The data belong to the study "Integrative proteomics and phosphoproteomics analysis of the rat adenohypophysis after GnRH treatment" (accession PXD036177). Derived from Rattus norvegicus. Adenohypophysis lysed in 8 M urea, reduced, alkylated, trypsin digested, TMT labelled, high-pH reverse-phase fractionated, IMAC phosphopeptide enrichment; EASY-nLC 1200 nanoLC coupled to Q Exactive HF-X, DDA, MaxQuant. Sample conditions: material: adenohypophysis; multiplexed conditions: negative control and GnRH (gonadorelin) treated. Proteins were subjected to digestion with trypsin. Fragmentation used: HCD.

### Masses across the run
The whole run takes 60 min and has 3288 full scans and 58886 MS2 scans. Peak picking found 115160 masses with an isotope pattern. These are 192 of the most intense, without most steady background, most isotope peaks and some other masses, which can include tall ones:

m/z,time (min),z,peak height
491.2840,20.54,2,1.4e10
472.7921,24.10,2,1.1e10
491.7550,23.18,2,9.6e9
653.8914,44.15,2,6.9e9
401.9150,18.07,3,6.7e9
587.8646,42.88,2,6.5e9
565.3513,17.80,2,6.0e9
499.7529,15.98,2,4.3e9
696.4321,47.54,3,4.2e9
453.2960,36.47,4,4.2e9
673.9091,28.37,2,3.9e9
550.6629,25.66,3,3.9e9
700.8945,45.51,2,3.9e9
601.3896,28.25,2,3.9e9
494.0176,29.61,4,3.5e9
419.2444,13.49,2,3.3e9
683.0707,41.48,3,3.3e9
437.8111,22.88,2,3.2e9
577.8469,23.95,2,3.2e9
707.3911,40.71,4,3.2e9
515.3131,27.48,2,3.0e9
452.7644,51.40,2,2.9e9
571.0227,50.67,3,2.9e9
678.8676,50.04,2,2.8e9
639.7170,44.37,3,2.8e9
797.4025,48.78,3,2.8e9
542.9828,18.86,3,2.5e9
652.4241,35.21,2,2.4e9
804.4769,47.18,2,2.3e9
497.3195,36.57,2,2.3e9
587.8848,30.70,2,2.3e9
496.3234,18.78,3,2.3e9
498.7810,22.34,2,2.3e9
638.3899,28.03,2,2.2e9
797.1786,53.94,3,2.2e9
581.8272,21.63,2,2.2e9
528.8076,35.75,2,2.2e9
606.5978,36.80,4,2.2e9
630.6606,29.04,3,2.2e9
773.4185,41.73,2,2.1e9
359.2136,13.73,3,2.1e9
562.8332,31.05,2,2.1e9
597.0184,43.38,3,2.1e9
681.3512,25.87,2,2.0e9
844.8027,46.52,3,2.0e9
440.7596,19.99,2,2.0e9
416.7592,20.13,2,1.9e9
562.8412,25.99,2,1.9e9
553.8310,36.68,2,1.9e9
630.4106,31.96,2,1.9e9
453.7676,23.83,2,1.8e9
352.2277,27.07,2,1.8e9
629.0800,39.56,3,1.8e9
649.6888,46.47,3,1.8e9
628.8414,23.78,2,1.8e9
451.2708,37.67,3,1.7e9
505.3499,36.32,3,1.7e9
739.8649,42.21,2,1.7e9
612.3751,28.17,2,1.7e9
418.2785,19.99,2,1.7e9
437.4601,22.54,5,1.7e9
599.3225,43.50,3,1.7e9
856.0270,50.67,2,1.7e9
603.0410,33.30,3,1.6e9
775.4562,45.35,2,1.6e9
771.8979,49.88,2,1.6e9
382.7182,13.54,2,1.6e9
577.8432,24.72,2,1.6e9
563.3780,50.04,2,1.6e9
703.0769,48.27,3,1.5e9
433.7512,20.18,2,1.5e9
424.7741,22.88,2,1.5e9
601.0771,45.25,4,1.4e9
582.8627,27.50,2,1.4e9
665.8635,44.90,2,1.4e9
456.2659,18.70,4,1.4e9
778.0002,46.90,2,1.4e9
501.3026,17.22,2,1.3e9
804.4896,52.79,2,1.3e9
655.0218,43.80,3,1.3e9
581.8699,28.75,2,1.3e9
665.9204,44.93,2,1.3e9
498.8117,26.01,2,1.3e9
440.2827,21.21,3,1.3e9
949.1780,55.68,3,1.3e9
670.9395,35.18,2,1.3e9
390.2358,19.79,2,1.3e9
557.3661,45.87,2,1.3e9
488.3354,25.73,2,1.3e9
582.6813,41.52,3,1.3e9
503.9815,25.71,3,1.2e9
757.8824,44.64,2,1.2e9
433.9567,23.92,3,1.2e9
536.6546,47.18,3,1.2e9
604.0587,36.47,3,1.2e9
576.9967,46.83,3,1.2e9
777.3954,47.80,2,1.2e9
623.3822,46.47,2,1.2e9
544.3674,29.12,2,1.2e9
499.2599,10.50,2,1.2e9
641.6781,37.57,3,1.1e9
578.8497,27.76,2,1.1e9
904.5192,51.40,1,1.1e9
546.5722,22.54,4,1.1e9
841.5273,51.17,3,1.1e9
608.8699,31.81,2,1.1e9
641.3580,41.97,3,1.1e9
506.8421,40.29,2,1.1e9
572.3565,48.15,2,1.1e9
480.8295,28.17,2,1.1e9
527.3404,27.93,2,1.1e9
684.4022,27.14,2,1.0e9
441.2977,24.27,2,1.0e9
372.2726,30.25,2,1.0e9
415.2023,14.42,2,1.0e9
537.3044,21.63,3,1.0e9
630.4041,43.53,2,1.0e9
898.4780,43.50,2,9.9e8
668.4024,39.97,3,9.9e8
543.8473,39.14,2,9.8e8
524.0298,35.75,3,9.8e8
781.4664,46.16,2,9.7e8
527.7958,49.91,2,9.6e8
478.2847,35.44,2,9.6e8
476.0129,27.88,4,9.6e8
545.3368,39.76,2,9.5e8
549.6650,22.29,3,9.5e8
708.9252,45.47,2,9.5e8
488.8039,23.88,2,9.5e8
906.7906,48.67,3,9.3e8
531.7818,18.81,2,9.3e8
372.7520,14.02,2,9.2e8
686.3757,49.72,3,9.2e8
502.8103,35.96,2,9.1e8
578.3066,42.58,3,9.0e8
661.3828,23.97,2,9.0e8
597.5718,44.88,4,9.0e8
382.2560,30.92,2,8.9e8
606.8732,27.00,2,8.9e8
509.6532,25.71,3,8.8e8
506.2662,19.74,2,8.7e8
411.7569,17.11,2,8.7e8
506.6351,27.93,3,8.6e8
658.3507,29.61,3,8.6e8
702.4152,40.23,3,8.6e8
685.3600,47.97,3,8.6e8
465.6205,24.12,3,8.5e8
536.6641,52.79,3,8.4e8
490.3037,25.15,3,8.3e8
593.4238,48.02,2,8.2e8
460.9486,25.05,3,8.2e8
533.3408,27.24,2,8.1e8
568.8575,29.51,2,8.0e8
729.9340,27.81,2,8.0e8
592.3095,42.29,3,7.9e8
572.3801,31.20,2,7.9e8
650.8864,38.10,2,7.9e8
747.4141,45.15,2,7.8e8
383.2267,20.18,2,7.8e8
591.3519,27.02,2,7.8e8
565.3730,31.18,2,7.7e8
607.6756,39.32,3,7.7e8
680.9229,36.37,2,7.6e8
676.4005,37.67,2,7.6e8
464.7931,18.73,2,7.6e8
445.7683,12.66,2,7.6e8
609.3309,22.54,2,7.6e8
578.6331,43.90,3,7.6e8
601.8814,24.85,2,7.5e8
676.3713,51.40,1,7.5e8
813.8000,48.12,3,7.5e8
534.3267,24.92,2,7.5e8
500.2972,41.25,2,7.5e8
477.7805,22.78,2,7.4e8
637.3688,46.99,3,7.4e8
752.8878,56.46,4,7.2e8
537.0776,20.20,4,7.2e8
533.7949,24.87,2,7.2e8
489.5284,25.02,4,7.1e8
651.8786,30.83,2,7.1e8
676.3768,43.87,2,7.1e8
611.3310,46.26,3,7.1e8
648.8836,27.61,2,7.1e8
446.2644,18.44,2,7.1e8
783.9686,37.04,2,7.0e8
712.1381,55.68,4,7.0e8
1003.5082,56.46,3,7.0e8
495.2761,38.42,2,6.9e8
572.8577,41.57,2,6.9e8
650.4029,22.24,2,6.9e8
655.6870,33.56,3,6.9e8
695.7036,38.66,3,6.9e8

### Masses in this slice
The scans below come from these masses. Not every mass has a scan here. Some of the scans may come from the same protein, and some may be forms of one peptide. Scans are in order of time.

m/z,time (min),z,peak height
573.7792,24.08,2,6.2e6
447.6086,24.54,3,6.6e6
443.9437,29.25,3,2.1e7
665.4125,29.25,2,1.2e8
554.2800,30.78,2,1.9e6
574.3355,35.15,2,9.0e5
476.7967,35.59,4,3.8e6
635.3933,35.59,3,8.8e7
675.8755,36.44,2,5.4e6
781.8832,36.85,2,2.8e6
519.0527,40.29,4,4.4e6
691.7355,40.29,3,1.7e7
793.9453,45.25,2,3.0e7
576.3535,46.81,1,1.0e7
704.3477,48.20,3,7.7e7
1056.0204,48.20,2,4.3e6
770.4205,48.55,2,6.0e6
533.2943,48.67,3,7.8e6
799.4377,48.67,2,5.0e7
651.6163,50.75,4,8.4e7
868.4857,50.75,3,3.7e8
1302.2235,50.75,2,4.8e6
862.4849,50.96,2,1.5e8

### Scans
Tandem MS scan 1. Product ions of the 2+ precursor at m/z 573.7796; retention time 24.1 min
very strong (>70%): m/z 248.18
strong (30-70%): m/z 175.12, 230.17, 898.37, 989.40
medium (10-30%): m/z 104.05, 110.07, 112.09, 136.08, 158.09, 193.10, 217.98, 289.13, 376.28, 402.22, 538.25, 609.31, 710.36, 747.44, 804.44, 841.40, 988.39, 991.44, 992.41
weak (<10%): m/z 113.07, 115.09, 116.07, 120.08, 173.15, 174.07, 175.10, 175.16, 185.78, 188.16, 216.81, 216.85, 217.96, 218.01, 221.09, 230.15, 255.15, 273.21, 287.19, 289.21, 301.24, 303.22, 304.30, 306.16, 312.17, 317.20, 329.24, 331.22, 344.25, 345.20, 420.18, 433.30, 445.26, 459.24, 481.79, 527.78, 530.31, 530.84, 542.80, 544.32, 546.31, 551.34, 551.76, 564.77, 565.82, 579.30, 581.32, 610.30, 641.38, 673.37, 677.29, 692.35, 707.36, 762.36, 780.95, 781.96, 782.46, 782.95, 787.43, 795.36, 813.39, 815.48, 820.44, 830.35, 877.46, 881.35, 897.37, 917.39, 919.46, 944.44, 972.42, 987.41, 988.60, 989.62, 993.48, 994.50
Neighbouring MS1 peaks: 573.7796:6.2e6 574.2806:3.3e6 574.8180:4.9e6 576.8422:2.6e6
Top candidate: (tmt)-SYETMMR (prob. 98%)
Protein: Receptor expression-enhancing protein (Reep2, A0A0G2K1L5)
Assigned peaks: 175.12 = y(1)+, 306.16 = y(2)+, 538.25 = y(4)+, 830.35 = y(6)+, 317.20 = b(1)+, 609.31 = b(3)+, 710.36 = b(4)+, 841.40 = b(5)+, 158.09 = y(1)-NH3+, 289.13 = y(2)-NH3+, 420.18 = y(3)-NH3+, 692.35 = b(4)-H2O+, 289.21 = a(1)+, 581.32 = a(3)+, 564.77 = precursor-H2O++, 104.05 = M immonium, 112.09 = R-NH3 immonium, 136.08 = Y immonium, 230.17 = intact tag

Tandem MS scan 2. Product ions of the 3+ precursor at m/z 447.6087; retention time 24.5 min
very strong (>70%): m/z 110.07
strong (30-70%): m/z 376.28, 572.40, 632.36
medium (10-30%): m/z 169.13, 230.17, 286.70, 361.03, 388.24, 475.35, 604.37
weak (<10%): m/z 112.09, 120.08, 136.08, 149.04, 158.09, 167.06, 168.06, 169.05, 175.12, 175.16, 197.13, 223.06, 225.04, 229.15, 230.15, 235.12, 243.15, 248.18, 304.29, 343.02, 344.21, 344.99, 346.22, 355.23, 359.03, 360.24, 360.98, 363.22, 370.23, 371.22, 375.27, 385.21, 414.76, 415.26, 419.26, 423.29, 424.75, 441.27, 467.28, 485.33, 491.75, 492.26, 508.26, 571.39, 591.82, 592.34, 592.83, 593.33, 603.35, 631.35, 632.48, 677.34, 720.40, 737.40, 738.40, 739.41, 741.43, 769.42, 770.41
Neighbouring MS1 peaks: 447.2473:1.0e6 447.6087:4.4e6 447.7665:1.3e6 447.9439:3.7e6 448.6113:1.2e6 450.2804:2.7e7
Top candidate: (tmt)-GTPFHPVK(tmt) (prob. 99%)
Protein: tRNA (uracil-5-)-methyltransferase homolog A (Trmt2a, A6JSH8)
Assigned peaks: 376.28 = y(1)+, 475.35 = y(2)+, 572.40 = y(3)+, 286.70 = y(3)++, 355.23 = y(4)++, 388.24 = b(2)+, 632.36 = b(4)+, 769.42 = b(5)+, 385.21 = b(5)++, 370.23 = b(2)-H2O+, 467.28 = b(3)-H2O+, 360.24 = a(2)+, 604.37 = a(4)+, 741.43 = a(5)+, 169.13 = int. PV-CO, 197.13 = int. PV, 235.12 = int. HP, 110.07 = H immonium, 120.08 = F immonium, 230.17 = intact tag

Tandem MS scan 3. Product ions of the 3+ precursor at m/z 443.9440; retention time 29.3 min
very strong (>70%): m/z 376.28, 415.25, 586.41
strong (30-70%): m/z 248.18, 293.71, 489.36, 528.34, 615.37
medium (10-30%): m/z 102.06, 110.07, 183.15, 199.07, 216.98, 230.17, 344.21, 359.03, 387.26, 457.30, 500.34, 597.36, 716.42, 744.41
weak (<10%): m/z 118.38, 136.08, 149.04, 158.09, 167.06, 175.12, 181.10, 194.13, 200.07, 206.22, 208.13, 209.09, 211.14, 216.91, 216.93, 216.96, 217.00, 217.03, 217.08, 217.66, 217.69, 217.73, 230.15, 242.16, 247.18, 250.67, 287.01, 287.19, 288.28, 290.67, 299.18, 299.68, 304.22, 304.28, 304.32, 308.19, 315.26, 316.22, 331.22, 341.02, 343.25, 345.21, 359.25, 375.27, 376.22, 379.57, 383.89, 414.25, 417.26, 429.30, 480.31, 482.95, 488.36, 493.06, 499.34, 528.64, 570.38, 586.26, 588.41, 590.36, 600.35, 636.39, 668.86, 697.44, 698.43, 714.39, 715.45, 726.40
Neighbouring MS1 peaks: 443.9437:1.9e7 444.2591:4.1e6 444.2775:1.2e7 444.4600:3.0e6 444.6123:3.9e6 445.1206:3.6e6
Top candidate: (tmt)-GQISEPLK(tmt) (prob. 99%)
Protein: Hexokinase-1 (Hk1, P05708)
Assigned peaks: 376.28 = y(1)+, 489.36 = y(2)+, 586.41 = y(3)+, 293.71 = y(3)++, 715.45 = y(4)+, 287.19 = b(1)+, 415.25 = b(2)+, 528.34 = b(3)+, 615.37 = b(4)+, 744.41 = b(5)+, 359.25 = y(1)-NH3+, 697.44 = y(4)-H2O+, 698.43 = y(4)-NH3+, 597.36 = b(4)-H2O+, 726.40 = b(5)-H2O+, 387.26 = a(2)+, 500.34 = a(3)+, 716.42 = a(5)+, 183.15 = int. PL-CO, 199.07 = int. SE-H2O, 211.14 = int. PL, 217.08 = int. SE, 102.06 = E immonium, 230.17 = intact tag

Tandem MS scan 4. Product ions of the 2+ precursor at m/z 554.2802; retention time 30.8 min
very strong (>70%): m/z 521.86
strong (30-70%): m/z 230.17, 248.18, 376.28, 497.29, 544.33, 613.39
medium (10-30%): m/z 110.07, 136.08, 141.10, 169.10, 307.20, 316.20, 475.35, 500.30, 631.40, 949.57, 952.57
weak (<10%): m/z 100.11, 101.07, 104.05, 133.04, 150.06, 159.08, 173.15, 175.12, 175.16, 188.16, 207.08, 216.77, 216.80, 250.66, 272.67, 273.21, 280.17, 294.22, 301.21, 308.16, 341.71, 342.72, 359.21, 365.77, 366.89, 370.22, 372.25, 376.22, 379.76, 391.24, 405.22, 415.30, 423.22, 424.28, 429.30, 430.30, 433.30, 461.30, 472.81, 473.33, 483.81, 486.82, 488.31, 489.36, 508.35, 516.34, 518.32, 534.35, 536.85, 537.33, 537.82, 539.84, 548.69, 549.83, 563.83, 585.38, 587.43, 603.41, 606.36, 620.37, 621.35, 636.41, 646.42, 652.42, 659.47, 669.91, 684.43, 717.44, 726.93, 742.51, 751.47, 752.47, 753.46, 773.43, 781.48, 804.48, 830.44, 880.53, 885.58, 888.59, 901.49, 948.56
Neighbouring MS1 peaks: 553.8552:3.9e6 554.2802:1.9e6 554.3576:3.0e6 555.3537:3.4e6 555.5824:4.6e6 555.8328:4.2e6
Top candidate: (tmt)-AAQLC(cam)GAGM (prob. 90%)
Protein: Hexokinase-1 (Hk1, P05708) (or a close relative)
Assigned peaks: 150.06 = y(1)+, 207.08 = y(2)+, 301.21 = b(1)+, 372.25 = b(2)+, 500.30 = b(3)+, 613.39 = b(4)+, 773.43 = b(5)+, 830.44 = b(6)+, 901.49 = b(7)+, 273.21 = a(1)+, 101.07 = Q immonium, 104.05 = M immonium, 133.04 = C(cam) immonium, 230.17 = intact tag

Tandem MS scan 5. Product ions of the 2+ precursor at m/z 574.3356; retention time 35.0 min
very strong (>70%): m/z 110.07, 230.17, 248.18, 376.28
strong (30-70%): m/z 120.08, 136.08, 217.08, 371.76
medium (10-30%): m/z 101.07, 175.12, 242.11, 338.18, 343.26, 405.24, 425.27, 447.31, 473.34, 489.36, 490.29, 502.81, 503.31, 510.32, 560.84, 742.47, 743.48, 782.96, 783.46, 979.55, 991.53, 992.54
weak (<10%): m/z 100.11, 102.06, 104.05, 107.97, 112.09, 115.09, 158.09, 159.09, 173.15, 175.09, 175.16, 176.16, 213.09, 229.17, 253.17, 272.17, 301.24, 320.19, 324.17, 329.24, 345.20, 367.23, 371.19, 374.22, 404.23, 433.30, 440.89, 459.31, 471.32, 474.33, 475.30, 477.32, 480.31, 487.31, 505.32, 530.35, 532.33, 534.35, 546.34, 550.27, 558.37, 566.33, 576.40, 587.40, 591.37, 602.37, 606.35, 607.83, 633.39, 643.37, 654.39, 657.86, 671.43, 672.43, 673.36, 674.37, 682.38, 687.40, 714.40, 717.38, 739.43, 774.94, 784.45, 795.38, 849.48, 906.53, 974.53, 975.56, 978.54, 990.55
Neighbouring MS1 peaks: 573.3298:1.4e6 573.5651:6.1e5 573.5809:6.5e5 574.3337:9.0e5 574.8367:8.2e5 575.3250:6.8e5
Top candidate: no peptide assigned

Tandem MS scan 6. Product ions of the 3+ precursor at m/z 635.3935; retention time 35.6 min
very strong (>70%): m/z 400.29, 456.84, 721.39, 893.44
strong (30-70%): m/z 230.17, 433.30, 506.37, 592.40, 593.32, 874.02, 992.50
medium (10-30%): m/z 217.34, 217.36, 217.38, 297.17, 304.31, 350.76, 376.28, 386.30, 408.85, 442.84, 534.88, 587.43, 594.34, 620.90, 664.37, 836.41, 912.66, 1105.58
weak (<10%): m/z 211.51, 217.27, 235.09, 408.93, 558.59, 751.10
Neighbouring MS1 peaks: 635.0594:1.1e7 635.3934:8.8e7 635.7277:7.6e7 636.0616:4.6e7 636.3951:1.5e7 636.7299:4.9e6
Top candidate: (tmt)-K(tmt)LVIVGDGAC(cam)GK(tmt) (prob. 99%)
Protein: Transforming protein RhoA (Rhoa, P61589)
Assigned peaks: 376.28 = y(1)+, 433.30 = y(2)+, 593.32 = y(3)+, 297.17 = y(3)++, 664.37 = y(4)+, 721.39 = y(5)+, 836.41 = y(6)+, 893.44 = y(7)+, 992.50 = y(8)+, 1105.58 = y(9)+, 587.43 = b(1)+, 350.76 = b(2)++, 400.29 = b(3)++, 912.66 = b(4)+, 456.84 = b(4)++, 506.37 = b(5)++, 534.88 = b(6)++, 592.40 = b(7)++, 620.90 = b(8)++, 230.17 = intact tag

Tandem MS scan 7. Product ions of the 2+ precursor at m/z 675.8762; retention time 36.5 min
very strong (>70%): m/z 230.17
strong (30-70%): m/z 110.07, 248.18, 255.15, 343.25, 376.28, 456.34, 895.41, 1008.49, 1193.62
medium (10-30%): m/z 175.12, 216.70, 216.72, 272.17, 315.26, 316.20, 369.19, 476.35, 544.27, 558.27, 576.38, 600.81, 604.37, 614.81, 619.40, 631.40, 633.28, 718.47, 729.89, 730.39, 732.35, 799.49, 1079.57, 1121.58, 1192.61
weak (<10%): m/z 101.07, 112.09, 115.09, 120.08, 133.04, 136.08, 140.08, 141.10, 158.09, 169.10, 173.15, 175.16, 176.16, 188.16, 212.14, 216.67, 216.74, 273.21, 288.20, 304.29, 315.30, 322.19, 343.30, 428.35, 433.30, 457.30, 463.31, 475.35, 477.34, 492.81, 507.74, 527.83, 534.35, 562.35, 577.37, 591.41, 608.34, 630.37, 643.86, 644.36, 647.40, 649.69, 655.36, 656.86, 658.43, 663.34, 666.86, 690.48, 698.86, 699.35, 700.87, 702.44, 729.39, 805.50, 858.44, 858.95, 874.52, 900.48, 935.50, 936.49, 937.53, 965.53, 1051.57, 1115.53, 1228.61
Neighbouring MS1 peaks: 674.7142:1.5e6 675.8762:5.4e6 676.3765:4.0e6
Top candidate: (tmt)-LLYVSC(cam)NPR (prob. 99%)
Protein: tRNA (uracil-5-)-methyltransferase homolog A (Trmt2a, A6JSH8)
Assigned peaks: 175.12 = y(1)+, 272.17 = y(2)+, 633.28 = y(5)+, 732.35 = y(6)+, 895.41 = y(7)+, 1008.49 = y(8)+, 343.25 = b(1)+, 456.34 = b(2)+, 619.40 = b(3)+, 718.47 = b(4)+, 805.50 = b(5)+, 965.53 = b(6)+, 1079.57 = b(7)+, 158.09 = y(1)-NH3+, 255.15 = y(2)-NH3+, 369.19 = y(3)-NH3+, 315.26 = a(1)+, 428.35 = a(2)+, 591.41 = a(3)+, 690.48 = a(4)+, 666.86 = precursor-H2O++, 112.09 = R-NH3 immonium, 133.04 = C(cam) immonium, 136.08 = Y immonium, 230.17 = intact tag

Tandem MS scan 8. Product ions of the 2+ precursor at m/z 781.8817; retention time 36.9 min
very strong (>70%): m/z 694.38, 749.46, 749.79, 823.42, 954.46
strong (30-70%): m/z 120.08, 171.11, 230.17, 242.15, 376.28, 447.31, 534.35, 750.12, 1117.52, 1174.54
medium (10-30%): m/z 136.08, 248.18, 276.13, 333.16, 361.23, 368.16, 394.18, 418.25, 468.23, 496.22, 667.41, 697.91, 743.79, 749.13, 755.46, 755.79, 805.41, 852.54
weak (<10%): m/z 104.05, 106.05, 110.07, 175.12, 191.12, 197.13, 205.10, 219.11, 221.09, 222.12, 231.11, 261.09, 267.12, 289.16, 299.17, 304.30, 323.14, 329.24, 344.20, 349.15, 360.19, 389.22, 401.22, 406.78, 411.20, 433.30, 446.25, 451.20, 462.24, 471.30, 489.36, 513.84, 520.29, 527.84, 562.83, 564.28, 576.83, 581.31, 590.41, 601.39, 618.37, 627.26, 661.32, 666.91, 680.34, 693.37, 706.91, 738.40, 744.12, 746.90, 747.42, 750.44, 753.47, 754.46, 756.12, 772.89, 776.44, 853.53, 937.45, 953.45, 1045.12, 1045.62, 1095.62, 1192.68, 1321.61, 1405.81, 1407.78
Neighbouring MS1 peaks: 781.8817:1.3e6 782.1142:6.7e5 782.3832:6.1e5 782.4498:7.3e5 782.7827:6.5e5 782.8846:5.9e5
Top candidate: IGAFGYMEC(cam)SAK(tmt) (prob. 99%)
Protein: Transforming protein RhoA (Rhoa, P61589)
Assigned peaks: 376.28 = y(1)+, 447.31 = y(2)+, 534.35 = y(3)+, 694.38 = y(4)+, 823.42 = y(5)+, 954.46 = y(6)+, 1117.52 = y(7)+, 1174.54 = y(8)+, 1321.61 = y(9)+, 661.32 = y(9)++, 171.11 = b(2)+, 242.15 = b(3)+, 389.22 = b(4)+, 446.25 = b(5)+, 805.41 = y(5)-H2O+, 361.23 = a(4)+, 418.25 = a(5)+, 191.12 = int. AF-CO, 205.10 = int. FG, 219.11 = int. AF, 221.09 = int. GY, 261.09 = int. ME, 276.13 = int. GAF, 333.16 = int. GAFG, 368.16 = int. FGY, 104.05 = M immonium, 120.08 = F immonium, 136.08 = Y immonium, 230.17 = intact tag

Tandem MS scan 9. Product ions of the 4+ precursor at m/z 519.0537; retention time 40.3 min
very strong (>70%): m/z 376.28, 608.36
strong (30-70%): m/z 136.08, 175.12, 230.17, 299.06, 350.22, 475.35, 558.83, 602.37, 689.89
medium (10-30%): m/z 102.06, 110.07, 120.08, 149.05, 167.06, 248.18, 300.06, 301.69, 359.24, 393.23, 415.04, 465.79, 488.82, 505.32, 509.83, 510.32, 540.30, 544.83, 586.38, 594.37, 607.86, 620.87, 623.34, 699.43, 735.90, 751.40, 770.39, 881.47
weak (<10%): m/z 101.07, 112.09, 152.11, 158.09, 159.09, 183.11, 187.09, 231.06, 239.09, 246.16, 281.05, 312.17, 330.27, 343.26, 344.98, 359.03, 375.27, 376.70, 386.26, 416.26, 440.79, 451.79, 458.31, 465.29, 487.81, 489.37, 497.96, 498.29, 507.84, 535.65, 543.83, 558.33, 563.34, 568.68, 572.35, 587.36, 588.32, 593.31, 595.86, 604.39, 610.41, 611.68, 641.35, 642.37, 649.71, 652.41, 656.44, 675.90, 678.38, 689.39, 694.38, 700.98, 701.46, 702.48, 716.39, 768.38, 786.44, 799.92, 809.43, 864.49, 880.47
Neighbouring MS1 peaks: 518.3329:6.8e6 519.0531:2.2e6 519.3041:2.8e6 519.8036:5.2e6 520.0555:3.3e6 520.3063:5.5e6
Top candidate: (tmt)-YFTELK(tmt)DDQVK(tmt) (prob. 99%)
Protein: Hexokinase-1 (Hk1, P05708)
Assigned peaks: 376.28 = y(1)+, 475.35 = y(2)+, 595.86 = y(6)++, 652.41 = y(7)++, 393.23 = b(1)+, 540.30 = b(2)+, 641.35 = b(3)+, 770.39 = b(4)+, 620.87 = b(6)++, 678.38 = b(7)++, 735.90 = b(8)++, 799.92 = b(9)++, 458.31 = y(2)-NH3+, 586.38 = y(3)-NH3+, 623.34 = b(3)-H2O+, 588.32 = int. K(tmt)DD, 101.07 = Q immonium, 102.06 = E immonium, 120.08 = F immonium, 136.08 = Y immonium, 230.17 = intact tag

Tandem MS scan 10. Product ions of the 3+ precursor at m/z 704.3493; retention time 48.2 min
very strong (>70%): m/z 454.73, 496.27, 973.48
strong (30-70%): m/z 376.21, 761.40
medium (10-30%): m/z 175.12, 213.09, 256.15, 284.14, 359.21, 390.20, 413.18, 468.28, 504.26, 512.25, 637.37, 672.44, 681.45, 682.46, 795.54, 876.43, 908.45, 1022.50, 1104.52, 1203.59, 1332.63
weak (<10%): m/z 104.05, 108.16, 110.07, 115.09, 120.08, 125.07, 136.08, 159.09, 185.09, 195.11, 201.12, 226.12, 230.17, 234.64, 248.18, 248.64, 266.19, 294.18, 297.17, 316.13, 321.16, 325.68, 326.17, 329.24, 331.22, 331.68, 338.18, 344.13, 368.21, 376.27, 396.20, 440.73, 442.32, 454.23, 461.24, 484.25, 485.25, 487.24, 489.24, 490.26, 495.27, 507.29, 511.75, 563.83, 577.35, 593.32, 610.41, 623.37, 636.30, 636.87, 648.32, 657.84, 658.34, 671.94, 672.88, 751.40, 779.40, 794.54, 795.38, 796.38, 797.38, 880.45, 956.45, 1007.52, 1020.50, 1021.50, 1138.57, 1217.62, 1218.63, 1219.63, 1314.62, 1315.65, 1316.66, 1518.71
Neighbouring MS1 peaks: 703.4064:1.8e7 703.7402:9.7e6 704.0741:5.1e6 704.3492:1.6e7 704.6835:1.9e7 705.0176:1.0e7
Top candidate: (tmt)-EHPWEVMPDLYFYR (prob. 99%)
Protein: Small ribosomal subunit protein uS2 (Rpsa, P38983)
Assigned peaks: 175.12 = y(1)+, 338.18 = y(2)+, 485.25 = y(3)+, 648.32 = y(4)+, 761.40 = y(5)+, 876.43 = y(6)+, 973.48 = y(7)+, 487.24 = y(7)++, 1104.52 = y(8)+, 1203.59 = y(9)+, 1332.63 = y(10)+, 1518.71 = y(11)+, 359.21 = b(1)+, 496.27 = b(2)+, 248.64 = b(2)++, 593.32 = b(3)+, 297.17 = b(3)++, 779.40 = b(4)+, 390.20 = b(4)++, 908.45 = b(5)+, 454.73 = b(5)++, 1007.52 = b(6)+, 504.26 = b(6)++, 1138.57 = b(7)+, 321.16 = y(2)-NH3+, 956.45 = y(7)-NH3+, 1314.62 = y(10)-H2O+, 331.22 = a(1)+, 468.28 = a(2)+, 880.45 = a(5)+, 185.09 = int. PD-CO, 213.09 = int. PD, 256.15 = int. PW-CO, 284.14 = int. PW, 316.13 = int. WE, 326.17 = int. PDL, 344.13 = int. MPD, 413.18 = int. PWE, 489.24 = int. PDLY, 512.25 = int. PWEV, 636.30 = int. PDLYF, 104.05 = M immonium, 110.07 = H immonium, 120.08 = F immonium, 136.08 = Y immonium, 159.09 = W immonium, 230.17 = intact tag
Likely interfering peptide: (tmt)-VLPAALPPVPQPVC(cam)TYR (3+), giving 442.32 = b(2)+, 610.41 = b(4)+, 681.45 = b(5)+, 794.54 = b(6)+, 795.38 = y(6)+, 1020.50 = y(8)+

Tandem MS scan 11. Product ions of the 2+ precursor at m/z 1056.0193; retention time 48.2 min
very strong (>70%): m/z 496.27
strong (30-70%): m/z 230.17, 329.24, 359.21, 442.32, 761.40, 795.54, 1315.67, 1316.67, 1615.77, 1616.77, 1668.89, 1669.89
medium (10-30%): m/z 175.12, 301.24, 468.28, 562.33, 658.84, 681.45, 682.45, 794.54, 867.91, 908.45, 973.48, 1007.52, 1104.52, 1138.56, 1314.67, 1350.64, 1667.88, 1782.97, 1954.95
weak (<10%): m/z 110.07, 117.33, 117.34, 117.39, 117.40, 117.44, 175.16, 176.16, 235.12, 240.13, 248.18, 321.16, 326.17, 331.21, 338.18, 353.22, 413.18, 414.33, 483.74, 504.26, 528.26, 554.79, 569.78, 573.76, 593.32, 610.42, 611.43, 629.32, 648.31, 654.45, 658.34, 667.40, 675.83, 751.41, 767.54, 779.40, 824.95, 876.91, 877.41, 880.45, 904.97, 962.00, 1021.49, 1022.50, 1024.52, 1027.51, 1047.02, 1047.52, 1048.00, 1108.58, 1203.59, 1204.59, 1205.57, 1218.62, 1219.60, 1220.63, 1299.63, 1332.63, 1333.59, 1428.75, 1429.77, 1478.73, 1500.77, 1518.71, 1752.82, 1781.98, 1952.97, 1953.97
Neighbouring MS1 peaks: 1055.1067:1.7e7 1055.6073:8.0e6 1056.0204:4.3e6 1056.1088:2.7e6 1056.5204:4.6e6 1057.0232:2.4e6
Same neutral mass as scan 10, in a different charge state and at about the same time. The peaks in common include that scan's y(2)+, y(4)+, y(5)+, y(7)+, y(8)+, y(9)+, y(10)+ and y(11)+.
Top candidate: (tmt)-EHPWEVMPDLYFYR (prob. 99%)
Protein: Small ribosomal subunit protein uS2 (Rpsa, P38983)
Assigned peaks: 175.12 = y(1)+, 338.18 = y(2)+, 648.31 = y(4)+, 761.40 = y(5)+, 973.48 = y(7)+, 1104.52 = y(8)+, 1203.59 = y(9)+, 1332.63 = y(10)+, 1518.71 = y(11)+, 1615.77 = y(12)+, 1752.82 = y(13)+, 876.91 = y(13)++, 359.21 = b(1)+, 496.27 = b(2)+, 593.32 = b(3)+, 779.40 = b(4)+, 908.45 = b(5)+, 1007.52 = b(6)+, 1138.56 = b(7)+, 569.78 = b(7)++, 1350.64 = b(9)+, 675.83 = b(9)++, 321.16 = y(2)-NH3+, 867.91 = y(13)-H2O++, 468.28 = a(2)+, 751.41 = a(4)+, 880.45 = a(5)+, 1047.02 = precursor-H2O++, 326.17 = int. PDL, 413.18 = int. PWE, 110.07 = H immonium, 230.17 = intact tag, 877.41 = y(13)++ M+1, 1047.52 = precursor-H2O++ M+1, 1204.59 = y(9)+ M+1, 1616.77 = y(12)+ M+1

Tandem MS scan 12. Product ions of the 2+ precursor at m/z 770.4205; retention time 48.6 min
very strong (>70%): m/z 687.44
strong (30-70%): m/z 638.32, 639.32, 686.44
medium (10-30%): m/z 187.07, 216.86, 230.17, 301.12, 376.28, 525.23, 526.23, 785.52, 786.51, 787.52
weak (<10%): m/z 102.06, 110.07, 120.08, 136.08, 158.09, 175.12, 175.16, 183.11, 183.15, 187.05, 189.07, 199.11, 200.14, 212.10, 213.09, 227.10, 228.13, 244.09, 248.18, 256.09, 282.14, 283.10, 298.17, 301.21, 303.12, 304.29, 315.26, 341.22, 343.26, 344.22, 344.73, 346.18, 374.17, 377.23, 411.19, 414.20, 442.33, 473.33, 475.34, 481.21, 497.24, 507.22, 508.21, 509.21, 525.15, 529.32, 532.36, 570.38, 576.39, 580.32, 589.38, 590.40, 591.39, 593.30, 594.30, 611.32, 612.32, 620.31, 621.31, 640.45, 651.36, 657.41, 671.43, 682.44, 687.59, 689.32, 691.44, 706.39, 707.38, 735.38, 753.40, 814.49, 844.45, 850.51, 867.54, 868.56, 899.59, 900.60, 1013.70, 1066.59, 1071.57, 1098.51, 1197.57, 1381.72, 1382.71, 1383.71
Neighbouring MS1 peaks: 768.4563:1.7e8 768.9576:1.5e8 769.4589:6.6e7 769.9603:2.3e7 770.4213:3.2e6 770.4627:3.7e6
Top candidate: (tmt)-LVNGC(cam)ALNFFR (prob. 30%)
Protein: NADH dehydrogenase [ubiquinone] 1 alpha subcomplex subunit 8 (Ndufa8, F7EXQ7), if the peptide is right
Assigned peaks: 175.12 = y(1)+, 1098.51 = y(9)+, 1197.57 = y(10)+, 343.26 = b(1)+, 442.33 = b(2)+, 844.45 = b(6)+, 1071.57 = b(8)+, 158.09 = y(1)-NH3+, 315.26 = a(1)+, 120.08 = F immonium, 230.17 = intact tag

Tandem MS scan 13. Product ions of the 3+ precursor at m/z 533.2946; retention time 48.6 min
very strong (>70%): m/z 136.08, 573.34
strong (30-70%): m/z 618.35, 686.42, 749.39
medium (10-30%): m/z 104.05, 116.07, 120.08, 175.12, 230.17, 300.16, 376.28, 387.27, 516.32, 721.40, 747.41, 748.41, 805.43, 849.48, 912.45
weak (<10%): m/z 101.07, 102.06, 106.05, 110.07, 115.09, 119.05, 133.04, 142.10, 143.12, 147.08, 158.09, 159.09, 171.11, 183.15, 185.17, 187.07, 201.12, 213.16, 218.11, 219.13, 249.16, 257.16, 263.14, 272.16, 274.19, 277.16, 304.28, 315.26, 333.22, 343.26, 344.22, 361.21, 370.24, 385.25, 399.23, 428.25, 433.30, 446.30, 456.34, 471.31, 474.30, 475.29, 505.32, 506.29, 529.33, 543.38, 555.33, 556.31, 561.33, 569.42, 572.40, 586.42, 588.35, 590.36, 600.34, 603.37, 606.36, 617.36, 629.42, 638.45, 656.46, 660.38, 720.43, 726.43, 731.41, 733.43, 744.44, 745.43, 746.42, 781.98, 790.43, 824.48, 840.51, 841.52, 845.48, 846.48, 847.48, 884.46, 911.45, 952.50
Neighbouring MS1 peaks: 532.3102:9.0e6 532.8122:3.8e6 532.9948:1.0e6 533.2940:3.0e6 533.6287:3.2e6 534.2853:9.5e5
Top candidate: (tmt)-MISGMYLGEIVR (prob. 99%)
Protein: Hexokinase-1 (Hk1, P05708) (or a close relative)
Assigned peaks: 175.12 = y(1)+, 274.19 = y(2)+, 387.27 = y(3)+, 516.32 = y(4)+, 573.34 = y(5)+, 686.42 = y(6)+, 849.48 = y(7)+, 361.21 = b(1)+, 474.30 = b(2)+, 561.33 = b(3)+, 618.35 = b(4)+, 749.39 = b(5)+, 912.45 = b(6)+, 158.09 = y(1)-NH3+, 257.16 = y(2)-NH3+, 370.24 = y(3)-NH3+, 555.33 = y(5)-H2O+, 556.31 = y(5)-NH3+, 600.34 = b(4)-H2O+, 333.22 = a(1)+, 446.30 = a(2)+, 590.36 = a(4)+, 721.40 = a(5)+, 884.46 = a(6)+, 143.12 = int. LG-CO, 171.11 = int. LG, 185.17 = int. IV-CO, 187.07 = int. GE, 201.12 = int. IS, 213.16 = int. IV, 249.16 = int. YL-CO, 277.16 = int. YL, 300.16 = int. LGE, 399.23 = int. GEIV, 102.06 = E immonium, 104.05 = M immonium, 136.08 = Y immonium, 230.17 = intact tag

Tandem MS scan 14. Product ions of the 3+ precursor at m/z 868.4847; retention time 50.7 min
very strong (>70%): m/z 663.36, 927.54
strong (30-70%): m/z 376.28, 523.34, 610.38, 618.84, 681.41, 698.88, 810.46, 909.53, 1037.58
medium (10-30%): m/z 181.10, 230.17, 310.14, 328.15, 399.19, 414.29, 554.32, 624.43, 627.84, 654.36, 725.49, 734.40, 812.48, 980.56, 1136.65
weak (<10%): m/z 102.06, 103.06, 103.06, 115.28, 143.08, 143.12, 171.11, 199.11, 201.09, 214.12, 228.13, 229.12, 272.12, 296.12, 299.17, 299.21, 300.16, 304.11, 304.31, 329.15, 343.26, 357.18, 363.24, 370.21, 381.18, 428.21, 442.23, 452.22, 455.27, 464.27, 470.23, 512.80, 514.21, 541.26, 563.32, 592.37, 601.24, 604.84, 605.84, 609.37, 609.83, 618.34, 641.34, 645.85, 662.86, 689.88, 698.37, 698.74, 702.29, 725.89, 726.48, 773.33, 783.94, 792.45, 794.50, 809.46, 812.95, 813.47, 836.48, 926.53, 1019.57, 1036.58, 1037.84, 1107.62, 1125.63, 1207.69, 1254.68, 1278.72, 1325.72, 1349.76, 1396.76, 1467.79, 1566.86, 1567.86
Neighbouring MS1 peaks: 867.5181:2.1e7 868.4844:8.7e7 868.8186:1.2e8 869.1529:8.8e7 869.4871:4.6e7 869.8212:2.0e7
Top candidate: (tmt)-LAPITSDPTEAAAVGAVEASFK(tmt) (prob. 99%)
Protein: Pyruvate kinase (Pkm, A0A8I6G5T6)
Assigned peaks: 376.28 = y(1)+, 523.34 = y(2)+, 610.38 = y(3)+, 681.41 = y(4)+, 810.46 = y(5)+, 909.53 = y(6)+, 455.27 = y(6)++, 980.56 = y(7)+, 1037.58 = y(8)+, 1136.65 = y(9)+, 1207.69 = y(10)+, 1278.72 = y(11)+, 1349.76 = y(12)+, 343.26 = b(1)+, 414.29 = b(2)+, 624.43 = b(4)+, 927.54 = b(7)+, 1125.63 = b(9)+, 1254.68 = b(10)+, 1325.72 = b(11)+, 1396.76 = b(12)+, 1467.79 = b(13)+, 1566.86 = b(14)+, 592.37 = y(3)-H2O+, 792.45 = y(5)-H2O+, 1019.57 = y(8)-H2O+, 794.50 = b(6)-H2O+, 1107.62 = b(9)-H2O+, 143.08 = int. AA, 143.12 = int. AV-CO, 171.11 = int. AV, 181.10 = int. PT-H2O, 199.11 = int. PT, 201.09 = int. EA, 214.12 = int. AAA, 228.13 = int. AVG, 229.12 = int. VE, 272.12 = int. EAA, 299.17 = int. AAVG, 300.16 = int. AVE, 304.11 = int. TSD, 310.14 = int. PTE-H2O, 328.15 = int. PTE, 357.18 = int. GAVE, 399.19 = int. PTEA, 470.23 = int. PTEAA, 541.26 = int. PTEAAA, 102.06 = E immonium, 230.17 = intact tag, 1567.86 = b(14)+ M+1

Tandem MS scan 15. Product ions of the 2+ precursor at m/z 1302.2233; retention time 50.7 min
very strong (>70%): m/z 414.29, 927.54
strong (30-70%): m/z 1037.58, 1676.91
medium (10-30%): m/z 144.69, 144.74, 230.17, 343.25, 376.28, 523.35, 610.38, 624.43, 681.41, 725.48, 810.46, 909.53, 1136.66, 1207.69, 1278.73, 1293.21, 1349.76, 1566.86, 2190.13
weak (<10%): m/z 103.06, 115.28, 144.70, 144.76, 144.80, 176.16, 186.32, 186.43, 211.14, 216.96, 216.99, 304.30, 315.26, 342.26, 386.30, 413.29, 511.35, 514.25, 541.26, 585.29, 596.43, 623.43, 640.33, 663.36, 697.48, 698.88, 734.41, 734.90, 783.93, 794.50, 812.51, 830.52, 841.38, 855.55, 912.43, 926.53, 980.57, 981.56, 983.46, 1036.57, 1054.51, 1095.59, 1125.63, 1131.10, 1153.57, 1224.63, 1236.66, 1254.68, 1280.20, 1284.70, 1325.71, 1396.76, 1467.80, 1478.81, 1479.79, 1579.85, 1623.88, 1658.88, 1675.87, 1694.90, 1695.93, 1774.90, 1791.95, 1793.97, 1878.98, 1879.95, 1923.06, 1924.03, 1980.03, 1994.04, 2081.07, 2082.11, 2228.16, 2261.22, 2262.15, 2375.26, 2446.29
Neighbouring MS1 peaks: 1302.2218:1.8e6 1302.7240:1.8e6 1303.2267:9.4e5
The same neutral mass as scan 14, at another charge and at about the same time. Shared peaks include that scan's y(5)+, y(6)+, y(7)+, y(8)+, y(9)+, y(10)+, y(11)+ and y(12)+.
Top candidate: (tmt)-LAPITSDPTEAAAVGAVEASFK(tmt) (prob. 99%)
Protein: Pyruvate kinase (Pkm, A0A8I6G5T6)
Assigned peaks: 376.28 = y(1)+, 523.35 = y(2)+, 610.38 = y(3)+, 681.41 = y(4)+, 810.46 = y(5)+, 909.53 = y(6)+, 980.57 = y(7)+, 1037.58 = y(8)+, 1136.66 = y(9)+, 1207.69 = y(10)+, 1278.73 = y(11)+, 1349.76 = y(12)+, 1478.81 = y(13)+, 1579.85 = y(14)+, 1676.91 = y(15)+, 1791.95 = y(16)+, 1878.98 = y(17)+, 1980.03 = y(18)+, 2190.13 = y(20)+, 1095.59 = y(20)++, 2261.22 = y(21)+, 1131.10 = y(21)++, 343.25 = b(1)+, 414.29 = b(2)+, 511.35 = b(3)+, 624.43 = b(4)+, 725.48 = b(5)+, 812.51 = b(6)+, 927.54 = b(7)+, 1125.63 = b(9)+, 1254.68 = b(10)+, 1325.71 = b(11)+, 1396.76 = b(12)+, 1467.80 = b(13)+, 1566.86 = b(14)+, 1623.88 = b(15)+, 1694.90 = b(16)+, 1793.97 = b(17)+, 2081.07 = b(20)+, 2228.16 = b(21)+, 1658.88 = y(15)-H2O+, 1774.90 = y(16)-NH3+, 794.50 = b(6)-H2O+, 1236.66 = b(10)-H2O+, 315.26 = a(1)+, 386.30 = a(2)+, 596.43 = a(4)+, 697.48 = a(5)+, 1293.21 = precursor-H2O++, 211.14 = int. PI, 514.25 = int. PITSD, 541.26 = int. PTEAAA, 230.17 = intact tag

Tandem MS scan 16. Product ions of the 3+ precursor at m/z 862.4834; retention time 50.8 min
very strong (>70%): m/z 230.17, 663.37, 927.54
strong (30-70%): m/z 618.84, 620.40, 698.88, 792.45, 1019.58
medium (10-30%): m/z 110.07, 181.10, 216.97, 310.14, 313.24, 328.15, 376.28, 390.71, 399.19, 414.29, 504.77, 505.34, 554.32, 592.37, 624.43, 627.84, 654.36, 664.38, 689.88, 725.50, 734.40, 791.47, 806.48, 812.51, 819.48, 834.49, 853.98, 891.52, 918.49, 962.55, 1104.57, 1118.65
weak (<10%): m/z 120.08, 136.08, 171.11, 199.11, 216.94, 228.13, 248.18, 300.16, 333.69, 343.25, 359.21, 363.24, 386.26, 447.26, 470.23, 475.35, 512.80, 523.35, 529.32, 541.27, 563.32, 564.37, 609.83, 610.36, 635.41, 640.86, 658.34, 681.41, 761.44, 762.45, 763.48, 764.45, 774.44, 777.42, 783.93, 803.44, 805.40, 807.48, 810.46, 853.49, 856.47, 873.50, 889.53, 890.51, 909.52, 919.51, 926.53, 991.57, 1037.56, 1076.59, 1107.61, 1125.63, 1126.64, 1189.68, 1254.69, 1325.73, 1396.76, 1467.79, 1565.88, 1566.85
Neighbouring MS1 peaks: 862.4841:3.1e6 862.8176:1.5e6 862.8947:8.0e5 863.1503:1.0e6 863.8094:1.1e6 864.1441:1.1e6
Top candidate: (tmt)-LAPITSDPTEAAAVGAVEAS(-h2o)FK(tmt) (prob. 50%); or (tmt)-LAPITSDPTEAAAVGAVE(-h2o)ASFK(tmt) (prob. 40%)
Protein: Pyruvate kinase (Pkm, A0A8I6G5T6)
Assigned peaks (first sequence): 376.28 = y(1)+, 523.35 = y(2)+, 592.37 = y(3)+, 792.45 = y(5)+, 891.52 = y(6)+, 962.55 = y(7)+, 1019.58 = y(8)+, 1118.65 = y(9)+, 1189.68 = y(10)+, 343.25 = b(1)+, 414.29 = b(2)+, 624.43 = b(4)+, 812.51 = b(6)+, 927.54 = b(7)+, 1125.63 = b(9)+, 1254.69 = b(10)+, 1325.73 = b(11)+, 1396.76 = b(12)+, 1467.79 = b(13)+, 1566.85 = b(14)+, 774.44 = y(5)-H2O+, 873.50 = y(6)-H2O+, 909.52 = b(7)-H2O+, 1107.61 = b(9)-H2O+, 856.47 = precursor-H2O+++, 228.13 = int. AVG, 300.16 = int. AVE, 310.14 = int. PTE-H2O, 328.15 = int. PTE, 399.19 = int. PTEA, 470.23 = int. PTEAA, 541.27 = int. PTEAAA, 120.08 = F immonium, 230.17 = intact tag

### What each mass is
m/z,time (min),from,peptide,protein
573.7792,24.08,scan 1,(tmt)-SYETMMR,Reep2
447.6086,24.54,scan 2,(tmt)-GTPFHPVK(tmt),Trmt2a
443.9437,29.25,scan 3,(tmt)-GQISEPLK(tmt),Hk1
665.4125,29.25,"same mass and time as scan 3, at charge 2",(tmt)-GQISEPLK(tmt),Hk1
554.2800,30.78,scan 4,(tmt)-AAQLC(cam)GAGM,Hk1 (or a close relative)
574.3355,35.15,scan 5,unlabelled,-
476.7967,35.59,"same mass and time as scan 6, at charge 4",(tmt)-K(tmt)LVIVGDGAC(cam)GK(tmt),Rhoa
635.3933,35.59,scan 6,(tmt)-K(tmt)LVIVGDGAC(cam)GK(tmt),Rhoa
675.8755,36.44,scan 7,(tmt)-LLYVSC(cam)NPR,Trmt2a
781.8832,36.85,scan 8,IGAFGYMEC(cam)SAK(tmt),Rhoa
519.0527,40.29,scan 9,(tmt)-YFTELK(tmt)DDQVK(tmt),Hk1
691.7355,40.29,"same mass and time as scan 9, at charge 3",(tmt)-YFTELK(tmt)DDQVK(tmt),Hk1
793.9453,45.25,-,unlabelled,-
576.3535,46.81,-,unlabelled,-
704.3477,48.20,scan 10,(tmt)-EHPWEVMPDLYFYR,Rpsa
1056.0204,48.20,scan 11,(tmt)-EHPWEVMPDLYFYR,Rpsa
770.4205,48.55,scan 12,(tmt)-LVNGC(cam)ALNFFR (only a guess),"Ndufa8, if the peptide is right"
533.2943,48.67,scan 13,(tmt)-MISGMYLGEIVR,Hk1 (or a close relative)
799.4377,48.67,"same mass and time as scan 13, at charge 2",(tmt)-MISGMYLGEIVR,Hk1 (or a close relative)
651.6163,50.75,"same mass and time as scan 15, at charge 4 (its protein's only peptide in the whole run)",(tmt)-LAPITSDPTEAAAVGAVEASFK(tmt),Pkm (rests on one peptide)
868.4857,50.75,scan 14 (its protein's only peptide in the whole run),(tmt)-LAPITSDPTEAAAVGAVEASFK(tmt),Pkm (rests on one peptide)
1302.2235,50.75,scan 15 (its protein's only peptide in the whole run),(tmt)-LAPITSDPTEAAAVGAVEASFK(tmt),Pkm (rests on one peptide)
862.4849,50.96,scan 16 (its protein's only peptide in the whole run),(tmt)-LAPITSDPTEAAAVGAVEAS(-h2o)FK(tmt) (site uncertain),Pkm (rests on one peptide)

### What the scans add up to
- Scans 2 and 7: 2 peptides of tRNA (uracil-5-)-methyltransferase homolog A (Trmt2a, A6JSH8). These scans cover residues 524-532 and 551-558 of its 615 residues.
- Scans 3, 4, 9 and 13: 4 peptides of Hexokinase-1 (Hk1, P05708). These scans cover residues 10-20, 744-755, 770-777 and 830-838 of its 918 residues. 2 of the peptides could also come from a close relative.
- Scans 6 and 8: 2 peptides of Transforming protein RhoA (Rhoa, P61589). These scans cover residues 7-18 and 151-162 of its 193 residues.